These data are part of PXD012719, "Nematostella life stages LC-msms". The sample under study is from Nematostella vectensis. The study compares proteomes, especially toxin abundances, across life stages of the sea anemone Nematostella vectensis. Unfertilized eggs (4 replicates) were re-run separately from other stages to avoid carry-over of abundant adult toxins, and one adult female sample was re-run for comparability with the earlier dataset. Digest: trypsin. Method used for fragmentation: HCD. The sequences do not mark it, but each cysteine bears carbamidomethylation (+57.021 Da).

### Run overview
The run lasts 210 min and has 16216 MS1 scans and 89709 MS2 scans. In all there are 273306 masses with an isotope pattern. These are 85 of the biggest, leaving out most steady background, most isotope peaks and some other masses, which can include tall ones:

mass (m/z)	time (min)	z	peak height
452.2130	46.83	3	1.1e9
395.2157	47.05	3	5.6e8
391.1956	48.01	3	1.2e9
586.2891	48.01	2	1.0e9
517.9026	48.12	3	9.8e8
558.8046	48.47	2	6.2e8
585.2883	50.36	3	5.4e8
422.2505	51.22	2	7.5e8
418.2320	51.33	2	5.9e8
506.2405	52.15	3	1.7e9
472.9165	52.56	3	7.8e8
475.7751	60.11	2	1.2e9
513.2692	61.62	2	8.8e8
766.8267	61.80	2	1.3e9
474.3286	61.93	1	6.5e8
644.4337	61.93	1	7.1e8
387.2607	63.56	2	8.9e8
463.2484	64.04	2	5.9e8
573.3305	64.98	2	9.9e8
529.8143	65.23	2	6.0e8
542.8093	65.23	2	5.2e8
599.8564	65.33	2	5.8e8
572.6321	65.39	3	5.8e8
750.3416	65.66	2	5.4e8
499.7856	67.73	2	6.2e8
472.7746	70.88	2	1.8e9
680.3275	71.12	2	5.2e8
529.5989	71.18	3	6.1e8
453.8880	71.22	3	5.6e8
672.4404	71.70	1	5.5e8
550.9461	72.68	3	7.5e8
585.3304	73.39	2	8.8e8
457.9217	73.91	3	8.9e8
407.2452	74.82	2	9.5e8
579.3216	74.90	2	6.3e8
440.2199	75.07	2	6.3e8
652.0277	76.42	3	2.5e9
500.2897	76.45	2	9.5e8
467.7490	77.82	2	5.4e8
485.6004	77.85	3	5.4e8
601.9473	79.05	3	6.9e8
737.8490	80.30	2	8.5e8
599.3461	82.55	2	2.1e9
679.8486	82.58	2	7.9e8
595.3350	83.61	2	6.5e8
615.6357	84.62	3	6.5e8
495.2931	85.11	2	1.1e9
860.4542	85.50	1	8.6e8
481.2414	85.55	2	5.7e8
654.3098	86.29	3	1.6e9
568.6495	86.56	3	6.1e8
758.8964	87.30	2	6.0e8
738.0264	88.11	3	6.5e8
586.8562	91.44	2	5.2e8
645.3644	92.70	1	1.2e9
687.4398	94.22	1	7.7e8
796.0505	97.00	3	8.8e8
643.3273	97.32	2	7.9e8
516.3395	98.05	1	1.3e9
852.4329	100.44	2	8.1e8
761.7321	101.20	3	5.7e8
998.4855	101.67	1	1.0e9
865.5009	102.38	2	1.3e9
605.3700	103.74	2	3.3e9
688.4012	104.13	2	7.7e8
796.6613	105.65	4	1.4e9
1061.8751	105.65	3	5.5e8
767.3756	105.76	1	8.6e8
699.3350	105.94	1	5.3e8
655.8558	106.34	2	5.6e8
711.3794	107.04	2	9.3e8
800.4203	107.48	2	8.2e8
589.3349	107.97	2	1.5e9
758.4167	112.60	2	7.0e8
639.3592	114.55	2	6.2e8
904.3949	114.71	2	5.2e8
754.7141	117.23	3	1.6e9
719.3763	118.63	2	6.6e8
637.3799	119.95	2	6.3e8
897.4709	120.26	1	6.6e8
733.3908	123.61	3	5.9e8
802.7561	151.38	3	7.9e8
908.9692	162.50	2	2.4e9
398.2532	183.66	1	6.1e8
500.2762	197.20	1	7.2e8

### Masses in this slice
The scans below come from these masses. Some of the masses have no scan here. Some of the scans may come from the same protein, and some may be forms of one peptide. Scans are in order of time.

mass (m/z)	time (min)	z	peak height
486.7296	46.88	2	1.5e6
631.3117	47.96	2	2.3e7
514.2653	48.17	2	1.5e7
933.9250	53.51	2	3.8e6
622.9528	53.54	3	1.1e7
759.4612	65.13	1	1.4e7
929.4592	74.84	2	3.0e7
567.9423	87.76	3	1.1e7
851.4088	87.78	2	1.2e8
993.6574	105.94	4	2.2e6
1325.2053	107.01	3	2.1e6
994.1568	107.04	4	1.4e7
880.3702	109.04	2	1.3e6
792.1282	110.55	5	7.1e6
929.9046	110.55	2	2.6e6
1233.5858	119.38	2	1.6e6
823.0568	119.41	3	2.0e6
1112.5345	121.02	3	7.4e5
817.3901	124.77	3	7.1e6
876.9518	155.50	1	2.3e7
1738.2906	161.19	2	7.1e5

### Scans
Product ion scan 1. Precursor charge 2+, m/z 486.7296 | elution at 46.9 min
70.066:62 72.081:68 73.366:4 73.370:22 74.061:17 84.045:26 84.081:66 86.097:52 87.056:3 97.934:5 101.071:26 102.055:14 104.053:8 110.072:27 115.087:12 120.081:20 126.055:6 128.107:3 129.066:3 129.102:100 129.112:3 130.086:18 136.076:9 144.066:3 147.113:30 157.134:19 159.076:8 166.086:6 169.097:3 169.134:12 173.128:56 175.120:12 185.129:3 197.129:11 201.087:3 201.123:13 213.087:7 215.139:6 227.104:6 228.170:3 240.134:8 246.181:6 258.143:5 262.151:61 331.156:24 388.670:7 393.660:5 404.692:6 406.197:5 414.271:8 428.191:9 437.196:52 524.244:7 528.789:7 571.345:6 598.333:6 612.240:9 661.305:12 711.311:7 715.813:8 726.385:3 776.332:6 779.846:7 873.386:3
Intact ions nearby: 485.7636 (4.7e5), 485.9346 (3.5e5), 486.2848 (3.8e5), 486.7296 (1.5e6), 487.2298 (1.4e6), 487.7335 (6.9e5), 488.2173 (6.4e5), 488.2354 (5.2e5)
Putative peptide: VPDHFDSR
Confidence in the match: firm, 99%
Source protein: Peptidase C1A papain C-terminal domain-containing protein (NEMVEDRAFT_v1g191860, A7SNX0)
Matched peaks: 70.066 -> P immonium | 72.081 -> V immonium | 110.072 -> H immonium | 120.081 -> F immonium | 129.112 -> R immonium | 169.134 -> a2 | 175.120 -> y1 | 197.129 -> b2 | 262.151 -> y2 | 331.156 -> y5++ | 388.670 -> y6++ | 428.191 -> y7-H2O++ | 437.196 -> y7++ | 524.244 -> y4 | 612.240 -> internal PDHFD | 661.305 -> y5 | 711.311 -> b6 | 776.332 -> y6 | 873.386 -> y7

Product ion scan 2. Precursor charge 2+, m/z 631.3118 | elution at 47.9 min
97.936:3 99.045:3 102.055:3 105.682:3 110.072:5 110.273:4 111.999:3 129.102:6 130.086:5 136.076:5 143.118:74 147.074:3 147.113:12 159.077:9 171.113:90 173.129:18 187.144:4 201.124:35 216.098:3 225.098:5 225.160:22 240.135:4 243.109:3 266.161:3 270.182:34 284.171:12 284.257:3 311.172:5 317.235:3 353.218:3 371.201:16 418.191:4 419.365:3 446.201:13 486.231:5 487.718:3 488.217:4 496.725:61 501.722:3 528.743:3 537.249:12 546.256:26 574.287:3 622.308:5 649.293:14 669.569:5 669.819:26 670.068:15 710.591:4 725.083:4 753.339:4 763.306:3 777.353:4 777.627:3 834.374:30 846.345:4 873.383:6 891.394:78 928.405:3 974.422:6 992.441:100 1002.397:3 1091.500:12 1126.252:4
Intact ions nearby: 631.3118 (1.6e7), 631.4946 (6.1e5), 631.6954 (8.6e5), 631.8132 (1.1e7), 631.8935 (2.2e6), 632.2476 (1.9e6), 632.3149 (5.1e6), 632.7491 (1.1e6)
Putative peptide: GLVTGGQYDSHK
Confidence in the match: firm, 99%
Source protein: Peptidase C1A papain C-terminal domain-containing protein (NEMVEDRAFT_v1g191860, A7SNX0)
Matched peaks: 110.072 -> H immonium | 129.102 -> y1-H2O | 130.086 -> y1-NH3 | 136.076 -> Y immonium | 143.118 -> a2 | 147.113 -> y1 | 159.077 -> internal TG | 171.113 -> b2 | 173.129 -> internal VT-CO | 201.124 -> internal VT | 216.098 -> internal TGG | 225.098 -> internal SH | 243.109 -> internal GGQ | 266.161 -> y2-H2O | 270.182 -> b3 | 284.171 -> y2 | 353.218 -> b4-H2O | 371.201 -> y3 | 446.201 -> y8++ | 486.231 -> y4 | 487.718 -> y9-H2O++ | 488.217 -> y9-NH3++ | 496.725 -> y9++ | 537.249 -> y10-H2O++ | 546.256 -> y10++ | 622.308 -> prec-H2O++ | 649.293 -> y5 | 777.353 -> y6 | 834.374 -> y7 | 873.383 -> y8-H2O | 891.394 -> y8 | 974.422 -> y9-H2O | 992.441 -> y9 | 1091.500 -> y10

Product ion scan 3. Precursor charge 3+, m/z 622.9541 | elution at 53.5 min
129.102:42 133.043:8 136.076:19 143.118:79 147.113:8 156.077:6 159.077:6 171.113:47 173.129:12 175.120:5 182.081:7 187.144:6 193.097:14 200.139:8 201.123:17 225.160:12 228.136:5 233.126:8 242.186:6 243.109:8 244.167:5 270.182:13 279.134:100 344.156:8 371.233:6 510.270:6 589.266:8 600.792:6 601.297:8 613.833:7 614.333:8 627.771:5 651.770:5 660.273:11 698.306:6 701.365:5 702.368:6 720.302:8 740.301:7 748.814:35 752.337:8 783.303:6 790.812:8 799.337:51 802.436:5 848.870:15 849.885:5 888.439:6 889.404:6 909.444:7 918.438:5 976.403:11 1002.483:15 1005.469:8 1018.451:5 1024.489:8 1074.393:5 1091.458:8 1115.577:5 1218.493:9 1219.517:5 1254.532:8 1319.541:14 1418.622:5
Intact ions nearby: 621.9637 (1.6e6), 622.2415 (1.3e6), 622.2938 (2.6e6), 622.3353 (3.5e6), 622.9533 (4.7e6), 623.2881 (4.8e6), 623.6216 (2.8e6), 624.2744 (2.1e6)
Relative to scan 2, the neutral mass is about 605.23 Da heavier. Shared peaks include that scan's b2 and b3. Shifted by that mass, divided by the ion's charge: that scan's y1 to 752.337 (y6 here), y2 to 889.404 (y7 here), y4 to 1091.458 (y9 here), y5 to 1254.532 (y10 here), y8++ to 748.814 (y13++ here).
Putative peptide: GLVTGGQYDSHKGCQPY
Confidence in the match: firm, 99%
Source protein: Peptidase C1A papain C-terminal domain-containing protein (NEMVEDRAFT_v1g191860, A7SNX0)
Matched peaks: 133.043 -> C(cam) immonium | 136.076 -> Y immonium | 143.118 -> a2 | 159.077 -> internal TG | 171.113 -> b2 | 173.129 -> internal VT-CO | 182.081 -> y1 | 201.123 -> internal VT | 242.186 -> a3 | 243.109 -> internal GGQ | 270.182 -> b3 | 279.134 -> y2 | 344.156 -> internal TGGQ | 371.233 -> b4 | 627.771 -> y10++ | 720.302 -> y12++ | 740.301 -> y13-NH3++ | 748.814 -> y13++ | 752.337 -> y6 | 790.812 -> y14-NH3++ | 799.337 -> y14++ | 848.870 -> y15++ | 889.404 -> y7 | 1091.458 -> y9 | 1254.532 -> y10

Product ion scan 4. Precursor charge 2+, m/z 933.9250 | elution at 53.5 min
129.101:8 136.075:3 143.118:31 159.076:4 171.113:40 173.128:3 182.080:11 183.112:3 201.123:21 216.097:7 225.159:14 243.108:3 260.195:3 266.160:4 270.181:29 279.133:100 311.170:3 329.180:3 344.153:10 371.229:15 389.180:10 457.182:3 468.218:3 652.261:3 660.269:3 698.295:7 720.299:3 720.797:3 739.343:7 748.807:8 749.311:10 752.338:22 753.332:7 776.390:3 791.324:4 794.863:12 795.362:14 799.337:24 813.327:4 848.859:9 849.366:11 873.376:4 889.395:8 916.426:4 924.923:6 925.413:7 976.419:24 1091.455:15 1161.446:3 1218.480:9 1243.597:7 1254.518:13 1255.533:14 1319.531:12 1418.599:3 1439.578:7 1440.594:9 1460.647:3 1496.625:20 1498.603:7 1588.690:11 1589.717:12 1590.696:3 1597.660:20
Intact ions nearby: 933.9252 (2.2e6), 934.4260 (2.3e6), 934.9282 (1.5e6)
Same neutral mass as scan 3, in a different charge state and at about the same time. Recurring here: scan 3's y6, y7, y9, y10, y12++, y13++, y14++ and y15++.
Putative peptide: GLVTGGQYDSHKGCQPY
Confidence in the match: firm, 99%
Source protein: Peptidase C1A papain C-terminal domain-containing protein (NEMVEDRAFT_v1g191860, A7SNX0)
Matched peaks: 136.075 -> Y immonium | 143.118 -> a2 | 159.076 -> internal TG | 171.113 -> b2 | 173.128 -> internal VT-CO | 182.080 -> y1 | 183.112 -> internal VT-H2O | 201.123 -> internal VT | 216.097 -> internal TGG | 243.108 -> internal GGQ | 266.160 -> internal HK | 270.181 -> b3 | 279.133 -> y2 | 344.153 -> internal TGGQ | 371.229 -> b4 | 389.180 -> y3-H2O | 468.218 -> internal DSHK | 720.299 -> y12++ | 720.797 -> y12++ iso1 | 748.807 -> y13++ | 749.311 -> y13++ iso1 | 752.338 -> y6 | 776.390 -> b8 | 794.863 -> b15++ | 795.362 -> b15++ iso1 | 799.337 -> y14++ | 848.859 -> y15++ | 849.366 -> y15++ iso1 | 889.395 -> y7 | 924.923 -> prec-H2O++ | 925.413 -> prec-NH3++ | 976.419 -> y8 | 1091.455 -> y9 | 1243.597 -> b12 | 1254.518 -> y10 | 1439.578 -> y12 | 1440.594 -> y12 iso1 | 1460.647 -> b14 | 1496.625 -> y13 | 1588.690 -> b15 | 1597.660 -> y14

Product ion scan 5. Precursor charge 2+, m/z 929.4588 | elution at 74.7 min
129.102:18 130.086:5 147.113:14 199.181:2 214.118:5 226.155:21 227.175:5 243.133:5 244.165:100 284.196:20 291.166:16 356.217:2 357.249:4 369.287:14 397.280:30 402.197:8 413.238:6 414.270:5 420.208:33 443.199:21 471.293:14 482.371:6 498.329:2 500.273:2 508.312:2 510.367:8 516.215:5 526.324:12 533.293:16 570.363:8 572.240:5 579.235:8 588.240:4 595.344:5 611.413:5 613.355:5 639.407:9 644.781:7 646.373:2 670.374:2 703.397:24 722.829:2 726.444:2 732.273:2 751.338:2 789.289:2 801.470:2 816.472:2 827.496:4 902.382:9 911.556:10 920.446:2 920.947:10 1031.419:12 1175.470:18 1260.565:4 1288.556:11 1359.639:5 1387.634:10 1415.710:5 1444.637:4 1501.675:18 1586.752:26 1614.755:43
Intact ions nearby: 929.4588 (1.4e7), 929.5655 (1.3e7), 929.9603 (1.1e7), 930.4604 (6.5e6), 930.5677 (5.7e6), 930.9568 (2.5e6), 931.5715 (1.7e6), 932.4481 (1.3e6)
Putative peptide: RGNDECGIESGIVGGLPK
Confidence in the match: firm, 99%
Source protein: Peptidase C1A papain C-terminal domain-containing protein (NEMVEDRAFT_v1g191860, A7SNX0)
Matched peaks: 129.102 -> y1-H2O | 130.086 -> y1-NH3 | 147.113 -> y1 | 214.118 -> internal VGG | 226.155 -> y2-H2O | 243.133 -> internal IE | 244.165 -> y2 | 357.249 -> y3 | 414.270 -> y4 | 443.199 -> b4 | 471.293 -> y5 | 516.215 -> b9++ | 570.363 -> y6 | 572.240 -> b5 | 579.235 -> b11-H2O++ | 588.240 -> b11++ | 644.781 -> b12++ | 722.829 -> b14++ | 732.273 -> b6 | 751.338 -> b15++ | 789.289 -> b7 | 827.496 -> y9 | 902.382 -> b8 | 920.446 -> prec-H2O++ | 920.947 -> prec-NH3++ | 1031.419 -> b9 | 1175.470 -> b11 | 1260.565 -> a12 | 1288.556 -> b12 | 1359.639 -> a13 | 1387.634 -> b13 | 1415.710 -> y14 | 1444.637 -> b14 | 1501.675 -> b15 | 1586.752 -> a16 | 1614.755 -> b16

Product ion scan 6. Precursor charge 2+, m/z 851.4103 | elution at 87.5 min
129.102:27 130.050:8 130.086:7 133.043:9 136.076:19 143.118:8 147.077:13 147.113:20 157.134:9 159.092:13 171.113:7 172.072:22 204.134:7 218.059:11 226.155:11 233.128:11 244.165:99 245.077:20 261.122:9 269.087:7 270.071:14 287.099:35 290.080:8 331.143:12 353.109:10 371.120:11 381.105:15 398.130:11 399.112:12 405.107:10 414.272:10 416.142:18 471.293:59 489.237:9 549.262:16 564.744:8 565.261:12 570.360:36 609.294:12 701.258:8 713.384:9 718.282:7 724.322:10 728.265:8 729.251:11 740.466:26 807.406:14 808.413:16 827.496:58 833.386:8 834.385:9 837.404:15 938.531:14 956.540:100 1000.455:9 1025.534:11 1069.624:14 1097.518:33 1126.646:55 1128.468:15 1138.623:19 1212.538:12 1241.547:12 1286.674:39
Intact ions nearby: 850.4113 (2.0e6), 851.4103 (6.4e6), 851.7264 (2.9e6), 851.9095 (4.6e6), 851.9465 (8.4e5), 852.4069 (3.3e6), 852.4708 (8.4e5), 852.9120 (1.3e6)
Compared with scan 5, this peptide measures about 156.10 Da lighter. Shared peaks include that scan's y1, y2, y4, y5, y6 and y9. Moved by the same mass: scan 5's b4 to 287.099 (b3 here), b5 to 416.142 (b4 here).
Putative peptide: GNDECGIESGIVGGLPK
Confidence in the match: firm, 99%
Source protein: Peptidase C1A papain C-terminal domain-containing protein (NEMVEDRAFT_v1g191860, A7SNX0)
Matched peaks: 129.102 -> y1-H2O | 130.086 -> y1-NH3 | 133.043 -> C(cam) immonium | 143.118 -> internal GI-CO | 147.113 -> y1 | 171.113 -> internal GI | 172.072 -> b2 | 218.059 -> internal CG | 226.155 -> y2-H2O | 244.165 -> y2 | 245.077 -> internal DE | 269.087 -> b3-H2O | 270.071 -> b3-NH3 | 287.099 -> b3 | 290.080 -> internal EC | 331.143 -> internal CGI | 398.130 -> b4-H2O | 399.112 -> b4-NH3 | 405.107 -> internal DEC | 414.272 -> y4 | 416.142 -> b4 | 471.293 -> y5 | 570.360 -> y6 | 728.265 -> b7-H2O | 729.251 -> b7-NH3 | 740.466 -> y8 | 827.496 -> y9 | 938.531 -> y10-H2O | 956.540 -> y10 | 1069.624 -> y11 | 1126.646 -> y12 | 1286.674 -> y13

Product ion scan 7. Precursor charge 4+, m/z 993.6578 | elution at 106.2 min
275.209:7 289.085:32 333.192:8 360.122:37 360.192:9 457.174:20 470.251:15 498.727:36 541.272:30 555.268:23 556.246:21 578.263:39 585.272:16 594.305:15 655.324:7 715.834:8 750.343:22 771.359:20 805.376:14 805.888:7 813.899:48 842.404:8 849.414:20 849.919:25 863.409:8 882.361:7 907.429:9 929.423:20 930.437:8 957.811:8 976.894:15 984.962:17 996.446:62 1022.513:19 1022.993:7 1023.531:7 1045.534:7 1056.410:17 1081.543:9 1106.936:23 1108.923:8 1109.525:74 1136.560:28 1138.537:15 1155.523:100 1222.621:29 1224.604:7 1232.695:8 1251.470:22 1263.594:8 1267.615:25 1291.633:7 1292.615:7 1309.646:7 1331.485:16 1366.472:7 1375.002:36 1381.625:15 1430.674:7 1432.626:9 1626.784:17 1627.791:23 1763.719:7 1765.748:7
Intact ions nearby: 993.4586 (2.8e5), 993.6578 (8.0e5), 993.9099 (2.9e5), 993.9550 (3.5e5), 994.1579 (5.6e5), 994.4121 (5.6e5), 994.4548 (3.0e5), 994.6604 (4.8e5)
Putative peptide: VM[Oxidation]PHISAEDLLSCCETCGMGCNGGYPESAWDHWK with an M+1 precursor
Confidence in the match: good, 85%
Next best: VMP[Oxidation]HISAEDLLSCCETCGMGCNGGYPESAWDHWK with an M+1 precursor [speculative, 15%]
Source protein: Peptidase C1A papain C-terminal domain-containing protein (NEMVEDRAFT_v1g191860, A7SNX0)
Matched peaks (first sequence): 333.192 -> y2 | 470.251 -> y3 | 498.727 -> b9++ | 555.268 -> b10++ | 578.263 -> y9++ | 585.272 -> y4 | 594.305 -> b5 | 655.324 -> b12++ | 771.359 -> y5 | 863.409 -> b8-H2O | 882.361 -> y15++ | 929.423 -> y7 | 996.446 -> b9 | 1045.534 -> b10-CH4SO | 1056.410 -> y18++ | 1106.936 -> y19++ | 1109.525 -> b10 | 1155.523 -> y9 | 1222.621 -> b11 | 1251.470 -> y21++ | 1291.633 -> b12-H2O | 1309.646 -> b12 | 1331.485 -> y22++ | 1375.002 -> y23++ | 1432.626 -> y12 | 1763.719 -> y15

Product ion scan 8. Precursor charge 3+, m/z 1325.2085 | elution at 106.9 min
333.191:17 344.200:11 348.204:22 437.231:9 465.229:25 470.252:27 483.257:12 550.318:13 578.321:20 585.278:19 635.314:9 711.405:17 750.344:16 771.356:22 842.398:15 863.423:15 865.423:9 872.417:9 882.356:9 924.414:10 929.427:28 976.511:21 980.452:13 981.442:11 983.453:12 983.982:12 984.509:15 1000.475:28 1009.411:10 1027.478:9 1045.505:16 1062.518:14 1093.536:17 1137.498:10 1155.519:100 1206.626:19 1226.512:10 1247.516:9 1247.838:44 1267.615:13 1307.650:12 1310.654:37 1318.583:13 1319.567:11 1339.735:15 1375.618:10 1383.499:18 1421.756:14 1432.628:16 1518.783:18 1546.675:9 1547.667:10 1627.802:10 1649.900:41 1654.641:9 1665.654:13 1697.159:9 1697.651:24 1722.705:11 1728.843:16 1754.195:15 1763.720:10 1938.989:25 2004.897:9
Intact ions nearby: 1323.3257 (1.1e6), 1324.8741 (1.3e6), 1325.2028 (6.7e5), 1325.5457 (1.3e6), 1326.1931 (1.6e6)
Putative peptide: VMPHISAEDLLSCCETCGM[Oxidation]GCNGGYPESAWDHWK with an M+3 precursor
Confidence in the match: fair, 70%
Next best: VMPHISAEDLLSCCETCGM[Oxidation]GCN[Deamidated]GGYPESAWDHWK with an M+2 precursor [speculative, 25%]
Source protein: Peptidase C1A papain C-terminal domain-containing protein (NEMVEDRAFT_v1g191860, A7SNX0)
Matched peaks (first sequence): 333.191 -> y2 | 348.204 -> internal PHI | 437.231 -> a4 | 465.229 -> b4 | 470.252 -> y3 | 550.318 -> a5 | 578.321 -> b5 | 585.278 -> y4 | 635.314 -> internal PHISAE | 771.356 -> y5 | 842.398 -> y6 | 865.423 -> b8 | 882.356 -> y15++ | 929.427 -> y7 | 980.452 -> b9 | 1093.536 -> b10 | 1137.498 -> y9-H2O | 1155.519 -> y9 | 1206.626 -> b11 | 1318.583 -> y10 | 1375.618 -> y11 | 1432.628 -> y12 | 1546.675 -> y13 | 1547.667 -> y13 iso1 | 1697.159 -> y29++ | 1697.651 -> y29++ iso1 | 1763.720 -> y15

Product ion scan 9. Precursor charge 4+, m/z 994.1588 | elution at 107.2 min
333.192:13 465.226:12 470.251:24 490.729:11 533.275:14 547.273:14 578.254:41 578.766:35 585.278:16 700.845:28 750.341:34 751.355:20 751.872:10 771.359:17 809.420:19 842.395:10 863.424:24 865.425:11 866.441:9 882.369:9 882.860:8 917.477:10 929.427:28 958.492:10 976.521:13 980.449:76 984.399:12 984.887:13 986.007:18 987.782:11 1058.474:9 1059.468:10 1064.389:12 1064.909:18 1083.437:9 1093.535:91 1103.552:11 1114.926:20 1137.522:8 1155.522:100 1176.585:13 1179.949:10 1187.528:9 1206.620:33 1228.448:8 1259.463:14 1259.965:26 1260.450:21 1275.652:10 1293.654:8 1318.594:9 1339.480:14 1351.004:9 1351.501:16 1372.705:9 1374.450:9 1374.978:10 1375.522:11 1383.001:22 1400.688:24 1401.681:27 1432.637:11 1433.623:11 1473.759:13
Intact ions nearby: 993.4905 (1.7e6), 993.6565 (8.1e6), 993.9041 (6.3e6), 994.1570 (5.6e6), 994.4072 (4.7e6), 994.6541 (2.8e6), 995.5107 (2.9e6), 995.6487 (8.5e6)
Putative peptide: VMPHISAEDLLSCCETCGM[Oxidation]GCNGGYPESAWDHWK with an M+3 precursor
Confidence in the match: good, 90%
Next best: VMPHISAEDLLSCCETCGM[Oxidation]GCN[Deamidated]GGYPESAWDHWK with an M+2 precursor [speculative, 5%]
Source protein: Peptidase C1A papain C-terminal domain-containing protein (NEMVEDRAFT_v1g191860, A7SNX0)
Matched peaks (first sequence): 333.192 -> y2 | 465.226 -> b4 | 470.251 -> y3 | 490.729 -> b9++ | 547.273 -> b10++ | 585.278 -> y4 | 771.359 -> y5 | 842.395 -> y6 | 865.425 -> b8 | 882.369 -> y15++ | 929.427 -> y7 | 980.449 -> b9 | 984.399 -> y17++ | 1058.474 -> y8 | 1059.468 -> y8 iso1 | 1093.535 -> b10 | 1114.926 -> y19++ | 1137.522 -> y9-H2O | 1155.522 -> y9 | 1206.620 -> b11 | 1259.463 -> y21++ | 1259.965 -> y21++ iso1 | 1275.652 -> b12-H2O | 1293.654 -> b12 | 1318.594 -> y10 | 1339.480 -> y22++ | 1351.004 -> y23-CH4SO++ | 1351.501 -> y23-CH4SO++ iso1 | 1383.001 -> y23++ | 1432.637 -> y12

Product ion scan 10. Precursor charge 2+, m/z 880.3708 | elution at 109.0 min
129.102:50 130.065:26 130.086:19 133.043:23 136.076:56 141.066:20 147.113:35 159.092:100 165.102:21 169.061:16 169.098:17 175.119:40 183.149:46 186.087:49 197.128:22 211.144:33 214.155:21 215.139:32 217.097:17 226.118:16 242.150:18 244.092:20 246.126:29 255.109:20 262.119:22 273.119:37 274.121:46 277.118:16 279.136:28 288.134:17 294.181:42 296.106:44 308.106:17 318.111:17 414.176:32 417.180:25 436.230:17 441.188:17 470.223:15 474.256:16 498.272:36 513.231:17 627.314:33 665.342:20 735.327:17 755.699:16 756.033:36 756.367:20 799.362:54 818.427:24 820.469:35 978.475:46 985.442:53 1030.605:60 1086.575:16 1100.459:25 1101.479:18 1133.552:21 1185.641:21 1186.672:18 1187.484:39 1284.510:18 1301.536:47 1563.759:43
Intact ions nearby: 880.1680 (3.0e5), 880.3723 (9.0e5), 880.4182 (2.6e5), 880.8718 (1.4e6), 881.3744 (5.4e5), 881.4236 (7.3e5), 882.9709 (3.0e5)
Putative peptide: ANSWNSDWGDEGFFK
Confidence in the match: firm, 99%
Source protein: Peptidase C1A papain C-terminal domain-containing protein (NEMVEDRAFT_v1g191860, A7SNX0)
Matched peaks: 129.102 -> y1-H2O | 130.086 -> y1-NH3 | 147.113 -> y1 | 159.092 -> W immonium | 169.061 -> b2-NH3 | 186.087 -> b2 | 255.109 -> b3-H2O | 273.119 -> b3 | 294.181 -> y2 | 441.188 -> b4-H2O | 498.272 -> y4 | 627.314 -> y5 | 799.362 -> y7 | 985.442 -> y8 | 1100.459 -> y9 | 1284.510 -> y11-NH3 | 1301.536 -> y11

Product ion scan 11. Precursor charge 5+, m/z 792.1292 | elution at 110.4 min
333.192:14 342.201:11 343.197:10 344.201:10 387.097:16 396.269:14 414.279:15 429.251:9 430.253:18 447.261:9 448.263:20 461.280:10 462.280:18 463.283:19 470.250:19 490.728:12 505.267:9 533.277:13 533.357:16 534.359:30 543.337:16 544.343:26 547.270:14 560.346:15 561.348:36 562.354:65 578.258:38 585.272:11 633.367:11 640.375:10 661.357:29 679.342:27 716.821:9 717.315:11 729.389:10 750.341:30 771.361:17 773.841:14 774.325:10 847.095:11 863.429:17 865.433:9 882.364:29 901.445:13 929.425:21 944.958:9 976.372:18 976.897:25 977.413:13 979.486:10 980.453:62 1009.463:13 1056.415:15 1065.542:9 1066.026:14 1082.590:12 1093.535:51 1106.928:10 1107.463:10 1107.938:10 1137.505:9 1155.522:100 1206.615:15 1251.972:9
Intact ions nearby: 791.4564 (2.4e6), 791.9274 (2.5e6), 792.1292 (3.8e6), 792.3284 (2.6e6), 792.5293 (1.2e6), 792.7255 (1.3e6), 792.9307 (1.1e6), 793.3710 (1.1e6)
Putative peptide: VMPHISAEDLLSCCETCGMGCNGGYPESAWDHWK with an M+2 precursor
Confidence in the match: good, 90%
Source protein: Peptidase C1A papain C-terminal domain-containing protein (NEMVEDRAFT_v1g191860, A7SNX0)
Matched peaks: 333.192 -> y2 | 342.201 -> internal DLL | 470.250 -> y3 | 490.728 -> b9++ | 547.270 -> b10++ | 578.258 -> y9++ | 585.272 -> y4 | 716.821 -> y12++ | 771.361 -> y5 | 773.841 -> y13++ | 865.433 -> b8 | 882.364 -> y15++ | 929.425 -> y7 | 980.453 -> b9 | 1056.415 -> y18++ | 1065.542 -> a10 | 1093.535 -> b10 | 1106.928 -> y19++ | 1137.505 -> y9-H2O | 1155.522 -> y9 | 1206.615 -> b11

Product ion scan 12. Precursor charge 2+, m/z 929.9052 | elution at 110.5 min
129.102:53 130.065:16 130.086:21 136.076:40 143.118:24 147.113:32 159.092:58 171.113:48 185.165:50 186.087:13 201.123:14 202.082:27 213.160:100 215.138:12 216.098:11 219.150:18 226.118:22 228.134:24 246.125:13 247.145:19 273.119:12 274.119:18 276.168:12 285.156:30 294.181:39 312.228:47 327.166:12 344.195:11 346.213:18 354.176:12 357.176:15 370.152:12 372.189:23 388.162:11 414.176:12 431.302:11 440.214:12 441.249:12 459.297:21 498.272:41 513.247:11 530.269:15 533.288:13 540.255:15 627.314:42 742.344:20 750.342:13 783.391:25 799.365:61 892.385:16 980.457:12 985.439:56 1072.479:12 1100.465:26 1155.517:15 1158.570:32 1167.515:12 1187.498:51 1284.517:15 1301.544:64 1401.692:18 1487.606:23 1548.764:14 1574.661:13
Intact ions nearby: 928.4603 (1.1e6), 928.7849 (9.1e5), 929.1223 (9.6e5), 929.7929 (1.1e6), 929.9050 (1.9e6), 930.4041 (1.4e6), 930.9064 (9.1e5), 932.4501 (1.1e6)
Compared with scan 10, this peptide measures about 99.07 Da heavier. Recurring here: that scan's y1, y2, y4, y5, y7, y8, y9 and y11. Moved by the same mass: scan 10's b2 to 285.156 (b3 here), b3 to 372.189 (b4 here).
Putative peptide: VANSWNSDWGDEGFFK
Confidence in the match: firm, 99%
Source protein: Peptidase C1A papain C-terminal domain-containing protein (NEMVEDRAFT_v1g191860, A7SNX0)
Matched peaks: 129.102 -> y1-H2O | 130.086 -> y1-NH3 | 143.118 -> a2 | 147.113 -> y1 | 159.092 -> W immonium | 171.113 -> b2 | 186.087 -> internal AN | 202.082 -> internal NS | 246.125 -> internal SW-CO | 273.119 -> internal ANS | 274.119 -> internal SW | 285.156 -> b3 | 294.181 -> y2 | 344.195 -> a4 | 354.176 -> b4-H2O | 370.152 -> internal NSW-H2O | 372.189 -> b4 | 388.162 -> internal NSW | 441.249 -> y3 | 498.272 -> y4 | 540.255 -> b5-H2O | 627.314 -> y5 | 742.344 -> y6 | 799.365 -> y7 | 985.439 -> y8 | 1100.465 -> y9 | 1187.498 -> y10 | 1284.517 -> y11-NH3 | 1301.544 -> y11 | 1487.606 -> y12 | 1574.661 -> y13

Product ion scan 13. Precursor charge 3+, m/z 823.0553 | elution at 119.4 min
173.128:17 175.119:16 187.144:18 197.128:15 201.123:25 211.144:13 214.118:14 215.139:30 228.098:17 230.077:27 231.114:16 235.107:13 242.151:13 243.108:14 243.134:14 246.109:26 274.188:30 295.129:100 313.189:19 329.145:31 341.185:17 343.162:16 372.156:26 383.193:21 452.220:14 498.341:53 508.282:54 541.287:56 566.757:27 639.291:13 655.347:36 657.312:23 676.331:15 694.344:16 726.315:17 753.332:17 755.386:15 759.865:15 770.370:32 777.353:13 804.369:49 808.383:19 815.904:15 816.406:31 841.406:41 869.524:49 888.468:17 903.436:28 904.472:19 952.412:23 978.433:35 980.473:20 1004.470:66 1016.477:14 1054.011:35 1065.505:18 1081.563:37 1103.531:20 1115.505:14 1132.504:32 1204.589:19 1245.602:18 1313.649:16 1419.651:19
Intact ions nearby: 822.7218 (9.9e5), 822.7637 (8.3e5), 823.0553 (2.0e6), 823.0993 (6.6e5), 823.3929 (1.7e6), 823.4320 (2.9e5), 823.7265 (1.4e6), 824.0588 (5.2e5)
Putative peptide: EIM[Oxidation]TNGPVEGAFTVYADFPTYK with an M+1 precursor
Confidence in the match: fair, 80%
Next best: EIM[Oxidation]TN[Deamidated]GPVEGAFTVYADFPTYK [speculative, 10%]
Source protein: Peptidase C1A papain C-terminal domain-containing protein (NEMVEDRAFT_v1g191860, A7SNX0)
Matched peaks (first sequence): 215.139 -> a2 | 243.134 -> b2 | 372.156 -> b3-H2O | 383.193 -> internal GPVE | 508.282 -> y4 | 655.347 -> y5 | 676.331 -> y11++ | 770.370 -> y6 | 841.406 -> y7 | 980.473 -> b10-CH4SO | 1004.470 -> y8 | 1103.531 -> y9 | 1115.505 -> b11 | 1204.589 -> y10

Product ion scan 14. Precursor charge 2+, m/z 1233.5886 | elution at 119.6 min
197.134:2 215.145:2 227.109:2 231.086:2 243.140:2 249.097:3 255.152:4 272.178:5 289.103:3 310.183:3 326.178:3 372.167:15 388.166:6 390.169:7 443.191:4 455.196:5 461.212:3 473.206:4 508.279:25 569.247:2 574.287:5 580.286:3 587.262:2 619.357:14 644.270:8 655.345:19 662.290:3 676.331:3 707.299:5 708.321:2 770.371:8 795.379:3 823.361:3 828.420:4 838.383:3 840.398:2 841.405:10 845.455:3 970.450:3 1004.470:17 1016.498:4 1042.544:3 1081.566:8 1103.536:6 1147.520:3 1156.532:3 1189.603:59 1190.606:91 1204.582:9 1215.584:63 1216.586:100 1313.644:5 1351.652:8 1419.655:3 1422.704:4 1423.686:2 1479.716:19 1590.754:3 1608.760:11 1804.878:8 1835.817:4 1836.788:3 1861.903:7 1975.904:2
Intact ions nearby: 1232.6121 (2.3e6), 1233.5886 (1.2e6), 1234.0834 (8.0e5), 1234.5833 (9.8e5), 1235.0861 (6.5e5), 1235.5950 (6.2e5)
Putative peptide: EIM[Oxidation]TNGPVEGAFTVYADFPTYK
Confidence in the match: good, 90%
Source protein: Peptidase C1A papain C-terminal domain-containing protein (NEMVEDRAFT_v1g191860, A7SNX0)
Matched peaks: 390.169 -> b3 | 473.206 -> b4-H2O | 508.279 -> y4 | 644.270 -> b6-H2O | 655.345 -> y5 | 662.290 -> b6 | 676.331 -> y11++ | 770.371 -> y6 | 840.398 -> b8-H2O | 841.405 -> y7 | 1004.470 -> y8 | 1103.536 -> y9 | 1204.582 -> y10 | 1351.652 -> y11 | 1422.704 -> y12 | 1479.716 -> y13 | 1590.754 -> y14-H2O | 1608.760 -> y14 | 1804.878 -> y16 | 1861.903 -> y17

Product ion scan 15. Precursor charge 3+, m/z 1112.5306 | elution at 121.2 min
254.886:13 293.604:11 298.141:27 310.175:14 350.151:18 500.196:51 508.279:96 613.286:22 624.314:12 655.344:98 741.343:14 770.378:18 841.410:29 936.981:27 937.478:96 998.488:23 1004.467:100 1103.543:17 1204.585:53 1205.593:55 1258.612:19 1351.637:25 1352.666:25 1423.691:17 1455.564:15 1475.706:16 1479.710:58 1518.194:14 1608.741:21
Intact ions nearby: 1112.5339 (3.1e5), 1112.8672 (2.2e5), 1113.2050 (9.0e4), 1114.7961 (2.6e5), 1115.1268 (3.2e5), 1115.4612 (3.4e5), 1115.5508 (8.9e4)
Compared with scan 14, the neutral mass is about 869.41 Da heavier. The peaks in common include scan 14's y6, y7, y8, y9, y10, y11, y13 and y14.
Putative peptide: SDPAEIQKEIM[Oxidation]TN[Deamidated]GPVEGAFTVYADFPTYK
Confidence in the match: tentative, 55%
Next best: SDPAEIQKEIM[Oxidation]TNGPVEGAFTVYADFPTYK with an M+1 precursor [speculative, 35%]
Source protein: Peptidase C1A papain C-terminal domain-containing protein (NEMVEDRAFT_v1g191860, A7SNX0)
Matched peaks (first sequence): 298.141 -> internal PAE | 310.175 -> y2 | 500.196 -> b5 | 508.279 -> y4 | 613.286 -> b6 | 655.344 -> y5 | 741.343 -> b7 | 770.378 -> y6 | 841.410 -> y7 | 998.488 -> b9 | 1004.467 -> y8 | 1103.543 -> y9 | 1204.585 -> y10 | 1205.593 -> y10 iso1 | 1258.612 -> b11 | 1351.637 -> y11 | 1479.710 -> y13 | 1608.741 -> y14

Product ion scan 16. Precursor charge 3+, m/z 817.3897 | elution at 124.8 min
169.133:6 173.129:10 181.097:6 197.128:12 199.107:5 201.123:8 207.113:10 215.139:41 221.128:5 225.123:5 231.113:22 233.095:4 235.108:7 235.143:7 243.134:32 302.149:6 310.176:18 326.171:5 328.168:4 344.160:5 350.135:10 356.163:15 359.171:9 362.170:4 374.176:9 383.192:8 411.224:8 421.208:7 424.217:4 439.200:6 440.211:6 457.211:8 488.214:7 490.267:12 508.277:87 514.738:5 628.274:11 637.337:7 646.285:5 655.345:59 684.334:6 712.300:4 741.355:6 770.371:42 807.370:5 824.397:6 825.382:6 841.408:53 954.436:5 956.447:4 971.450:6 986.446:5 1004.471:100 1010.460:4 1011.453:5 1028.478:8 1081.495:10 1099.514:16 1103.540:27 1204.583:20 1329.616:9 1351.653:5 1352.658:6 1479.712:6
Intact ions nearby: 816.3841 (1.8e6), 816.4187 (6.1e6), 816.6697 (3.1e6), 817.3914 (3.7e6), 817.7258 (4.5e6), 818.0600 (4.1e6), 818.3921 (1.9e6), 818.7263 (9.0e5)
Compared with scan 14, this peptide measures about 16.02 Da lighter. Recurring here: that scan's y5, y6, y7, y8, y9, y10, y11 and y13. Shifted by that mass: that scan's b6 to 646.285.
Putative peptide: EIMTNGPVEGAFTVYADFPTYK
Confidence in the match: firm, 99%
Source protein: Peptidase C1A papain C-terminal domain-containing protein (NEMVEDRAFT_v1g191860, A7SNX0)
Matched peaks: 169.133 -> internal PV-CO | 173.129 -> internal TV-CO | 181.097 -> internal PT-H2O | 197.128 -> internal PV | 199.107 -> internal PT | 201.123 -> internal TV | 207.113 -> internal YA-CO | 215.139 -> a2 | 225.123 -> b2-H2O | 233.095 -> internal MT | 235.108 -> internal YA | 243.134 -> b2 | 310.176 -> y2 | 326.171 -> internal PVE | 344.160 -> internal PTY-H2O | 350.135 -> internal YAD | 356.163 -> b3-H2O | 362.170 -> internal PTY | 374.176 -> b3 | 383.192 -> internal GPVE | 411.224 -> y3 | 421.208 -> y7++ | 457.211 -> b4-H2O | 490.267 -> y4-H2O | 508.277 -> y4 | 628.274 -> b6-H2O | 637.337 -> y5-H2O | 646.285 -> b6 | 655.345 -> y5 | 770.371 -> y6 | 824.397 -> b8-H2O | 825.382 -> b8-NH3 | 841.408 -> y7 | 971.450 -> b9 | 1004.471 -> y8 | 1010.460 -> b10-H2O | 1011.453 -> b10-NH3 | 1028.478 -> b10 | 1081.495 -> b11-H2O | 1099.514 -> b11 | 1103.540 -> y9 | 1204.583 -> y10 | 1329.616 -> b13-H2O | 1351.653 -> y11 | 1352.658 -> y11 iso1 | 1479.712 -> y13

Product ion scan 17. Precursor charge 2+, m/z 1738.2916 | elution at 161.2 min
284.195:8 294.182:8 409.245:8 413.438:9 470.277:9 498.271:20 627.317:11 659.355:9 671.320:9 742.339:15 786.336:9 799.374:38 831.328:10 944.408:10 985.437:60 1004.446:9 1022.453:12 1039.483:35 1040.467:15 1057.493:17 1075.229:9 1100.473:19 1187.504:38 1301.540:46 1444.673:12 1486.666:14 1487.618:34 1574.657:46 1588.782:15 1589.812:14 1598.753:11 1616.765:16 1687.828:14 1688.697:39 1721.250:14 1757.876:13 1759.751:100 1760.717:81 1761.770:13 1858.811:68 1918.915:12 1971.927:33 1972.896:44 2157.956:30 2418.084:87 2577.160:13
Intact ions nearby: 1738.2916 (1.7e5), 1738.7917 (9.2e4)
Putative peptide: ILGWGEENGTPYWLVANSWNSDWGDEGFFK with an M+1 precursor
Confidence in the match: firm, 99%
Source protein: Peptidase C1A papain C-terminal domain-containing protein (NEMVEDRAFT_v1g191860, A7SNX0)
Matched peaks: 284.195 -> b3 | 294.182 -> y2 | 470.277 -> b4 | 498.271 -> y4 | 627.317 -> y5 | 659.355 -> internal PYWLV | 742.339 -> y6 | 799.374 -> y7 | 985.437 -> y8 | 1039.483 -> b10-H2O | 1040.467 -> b10-NH3 | 1057.493 -> b10 | 1100.473 -> y9 | 1187.504 -> y10 | 1301.540 -> y11 | 1486.666 -> b13-NH3 | 1487.618 -> y12 | 1574.657 -> y13 | 1588.782 -> a14 | 1598.753 -> b14-H2O | 1616.765 -> b14 | 1688.697 -> y14 | 1759.751 -> y15 | 1858.811 -> y16 | 2157.956 -> y18 | 2418.084 -> y20

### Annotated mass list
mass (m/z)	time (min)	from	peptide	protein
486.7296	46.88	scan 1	VPDHFDSR	Peptidase C1A papain C-terminal domain-containing protein (A7SNX0)
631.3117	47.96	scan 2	GLVTGGQYDSHK	Peptidase C1A papain C-terminal domain-containing protein (A7SNX0)
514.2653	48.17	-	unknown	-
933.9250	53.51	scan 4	GLVTGGQYDSHKGCQPY	Peptidase C1A papain C-terminal domain-containing protein (A7SNX0)
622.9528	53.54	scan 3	GLVTGGQYDSHKGCQPY	Peptidase C1A papain C-terminal domain-containing protein (A7SNX0)
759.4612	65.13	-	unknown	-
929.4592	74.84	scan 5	RGNDECGIESGIVGGLPK	Peptidase C1A papain C-terminal domain-containing protein (A7SNX0)
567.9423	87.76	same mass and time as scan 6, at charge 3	GNDECGIESGIVGGLPK	Peptidase C1A papain C-terminal domain-containing protein (A7SNX0)
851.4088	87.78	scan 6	GNDECGIESGIVGGLPK	Peptidase C1A papain C-terminal domain-containing protein (A7SNX0)
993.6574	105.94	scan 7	VM[Oxidation]PHISAEDLLSCCETCGMGCNGGYPESAWDHWK with an M+1 precursor (site uncertain)	Peptidase C1A papain C-terminal domain-containing protein (A7SNX0)
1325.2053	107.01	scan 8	VMPHISAEDLLSCCETCGM[Oxidation]GCNGGYPESAWDHWK with an M+3 precursor (uncertain)	Peptidase C1A papain C-terminal domain-containing protein (A7SNX0)
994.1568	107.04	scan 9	VMPHISAEDLLSCCETCGM[Oxidation]GCNGGYPESAWDHWK with an M+3 precursor	Peptidase C1A papain C-terminal domain-containing protein (A7SNX0)
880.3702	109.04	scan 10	ANSWNSDWGDEGFFK	Peptidase C1A papain C-terminal domain-containing protein (A7SNX0)
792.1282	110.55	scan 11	VMPHISAEDLLSCCETCGMGCNGGYPESAWDHWK with an M+2 precursor	Peptidase C1A papain C-terminal domain-containing protein (A7SNX0)
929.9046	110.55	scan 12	VANSWNSDWGDEGFFK	Peptidase C1A papain C-terminal domain-containing protein (A7SNX0)
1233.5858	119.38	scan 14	EIM[Oxidation]TNGPVEGAFTVYADFPTYK	Peptidase C1A papain C-terminal domain-containing protein (A7SNX0)
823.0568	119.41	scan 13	EIM[Oxidation]TNGPVEGAFTVYADFPTYK with an M+1 precursor (uncertain)	Peptidase C1A papain C-terminal domain-containing protein (A7SNX0)
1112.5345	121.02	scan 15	SDPAEIQKEIM[Oxidation]TN[Deamidated]GPVEGAFTVYADFPTYK (uncertain)	Peptidase C1A papain C-terminal domain-containing protein (A7SNX0)
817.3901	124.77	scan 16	EIMTNGPVEGAFTVYADFPTYK	Peptidase C1A papain C-terminal domain-containing protein (A7SNX0)
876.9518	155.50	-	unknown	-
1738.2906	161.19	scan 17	ILGWGEENGTPYWLVANSWNSDWGDEGFFK with an M+1 precursor	Peptidase C1A papain C-terminal domain-containing protein (A7SNX0)

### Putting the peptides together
- Scans 1, 2, 3, 4, 5, 6, 7, 8, 9, 10, 11, 12, 13, 14, 15, 16 and 17: 11 peptides of Peptidase C1A papain C-terminal domain-containing protein (NEMVEDRAFT_v1g191860, A7SNX0). These scans cover residues 4-11, 53-86, 89-105, 157-186, 205-234 and 237-254 of its 259 residues.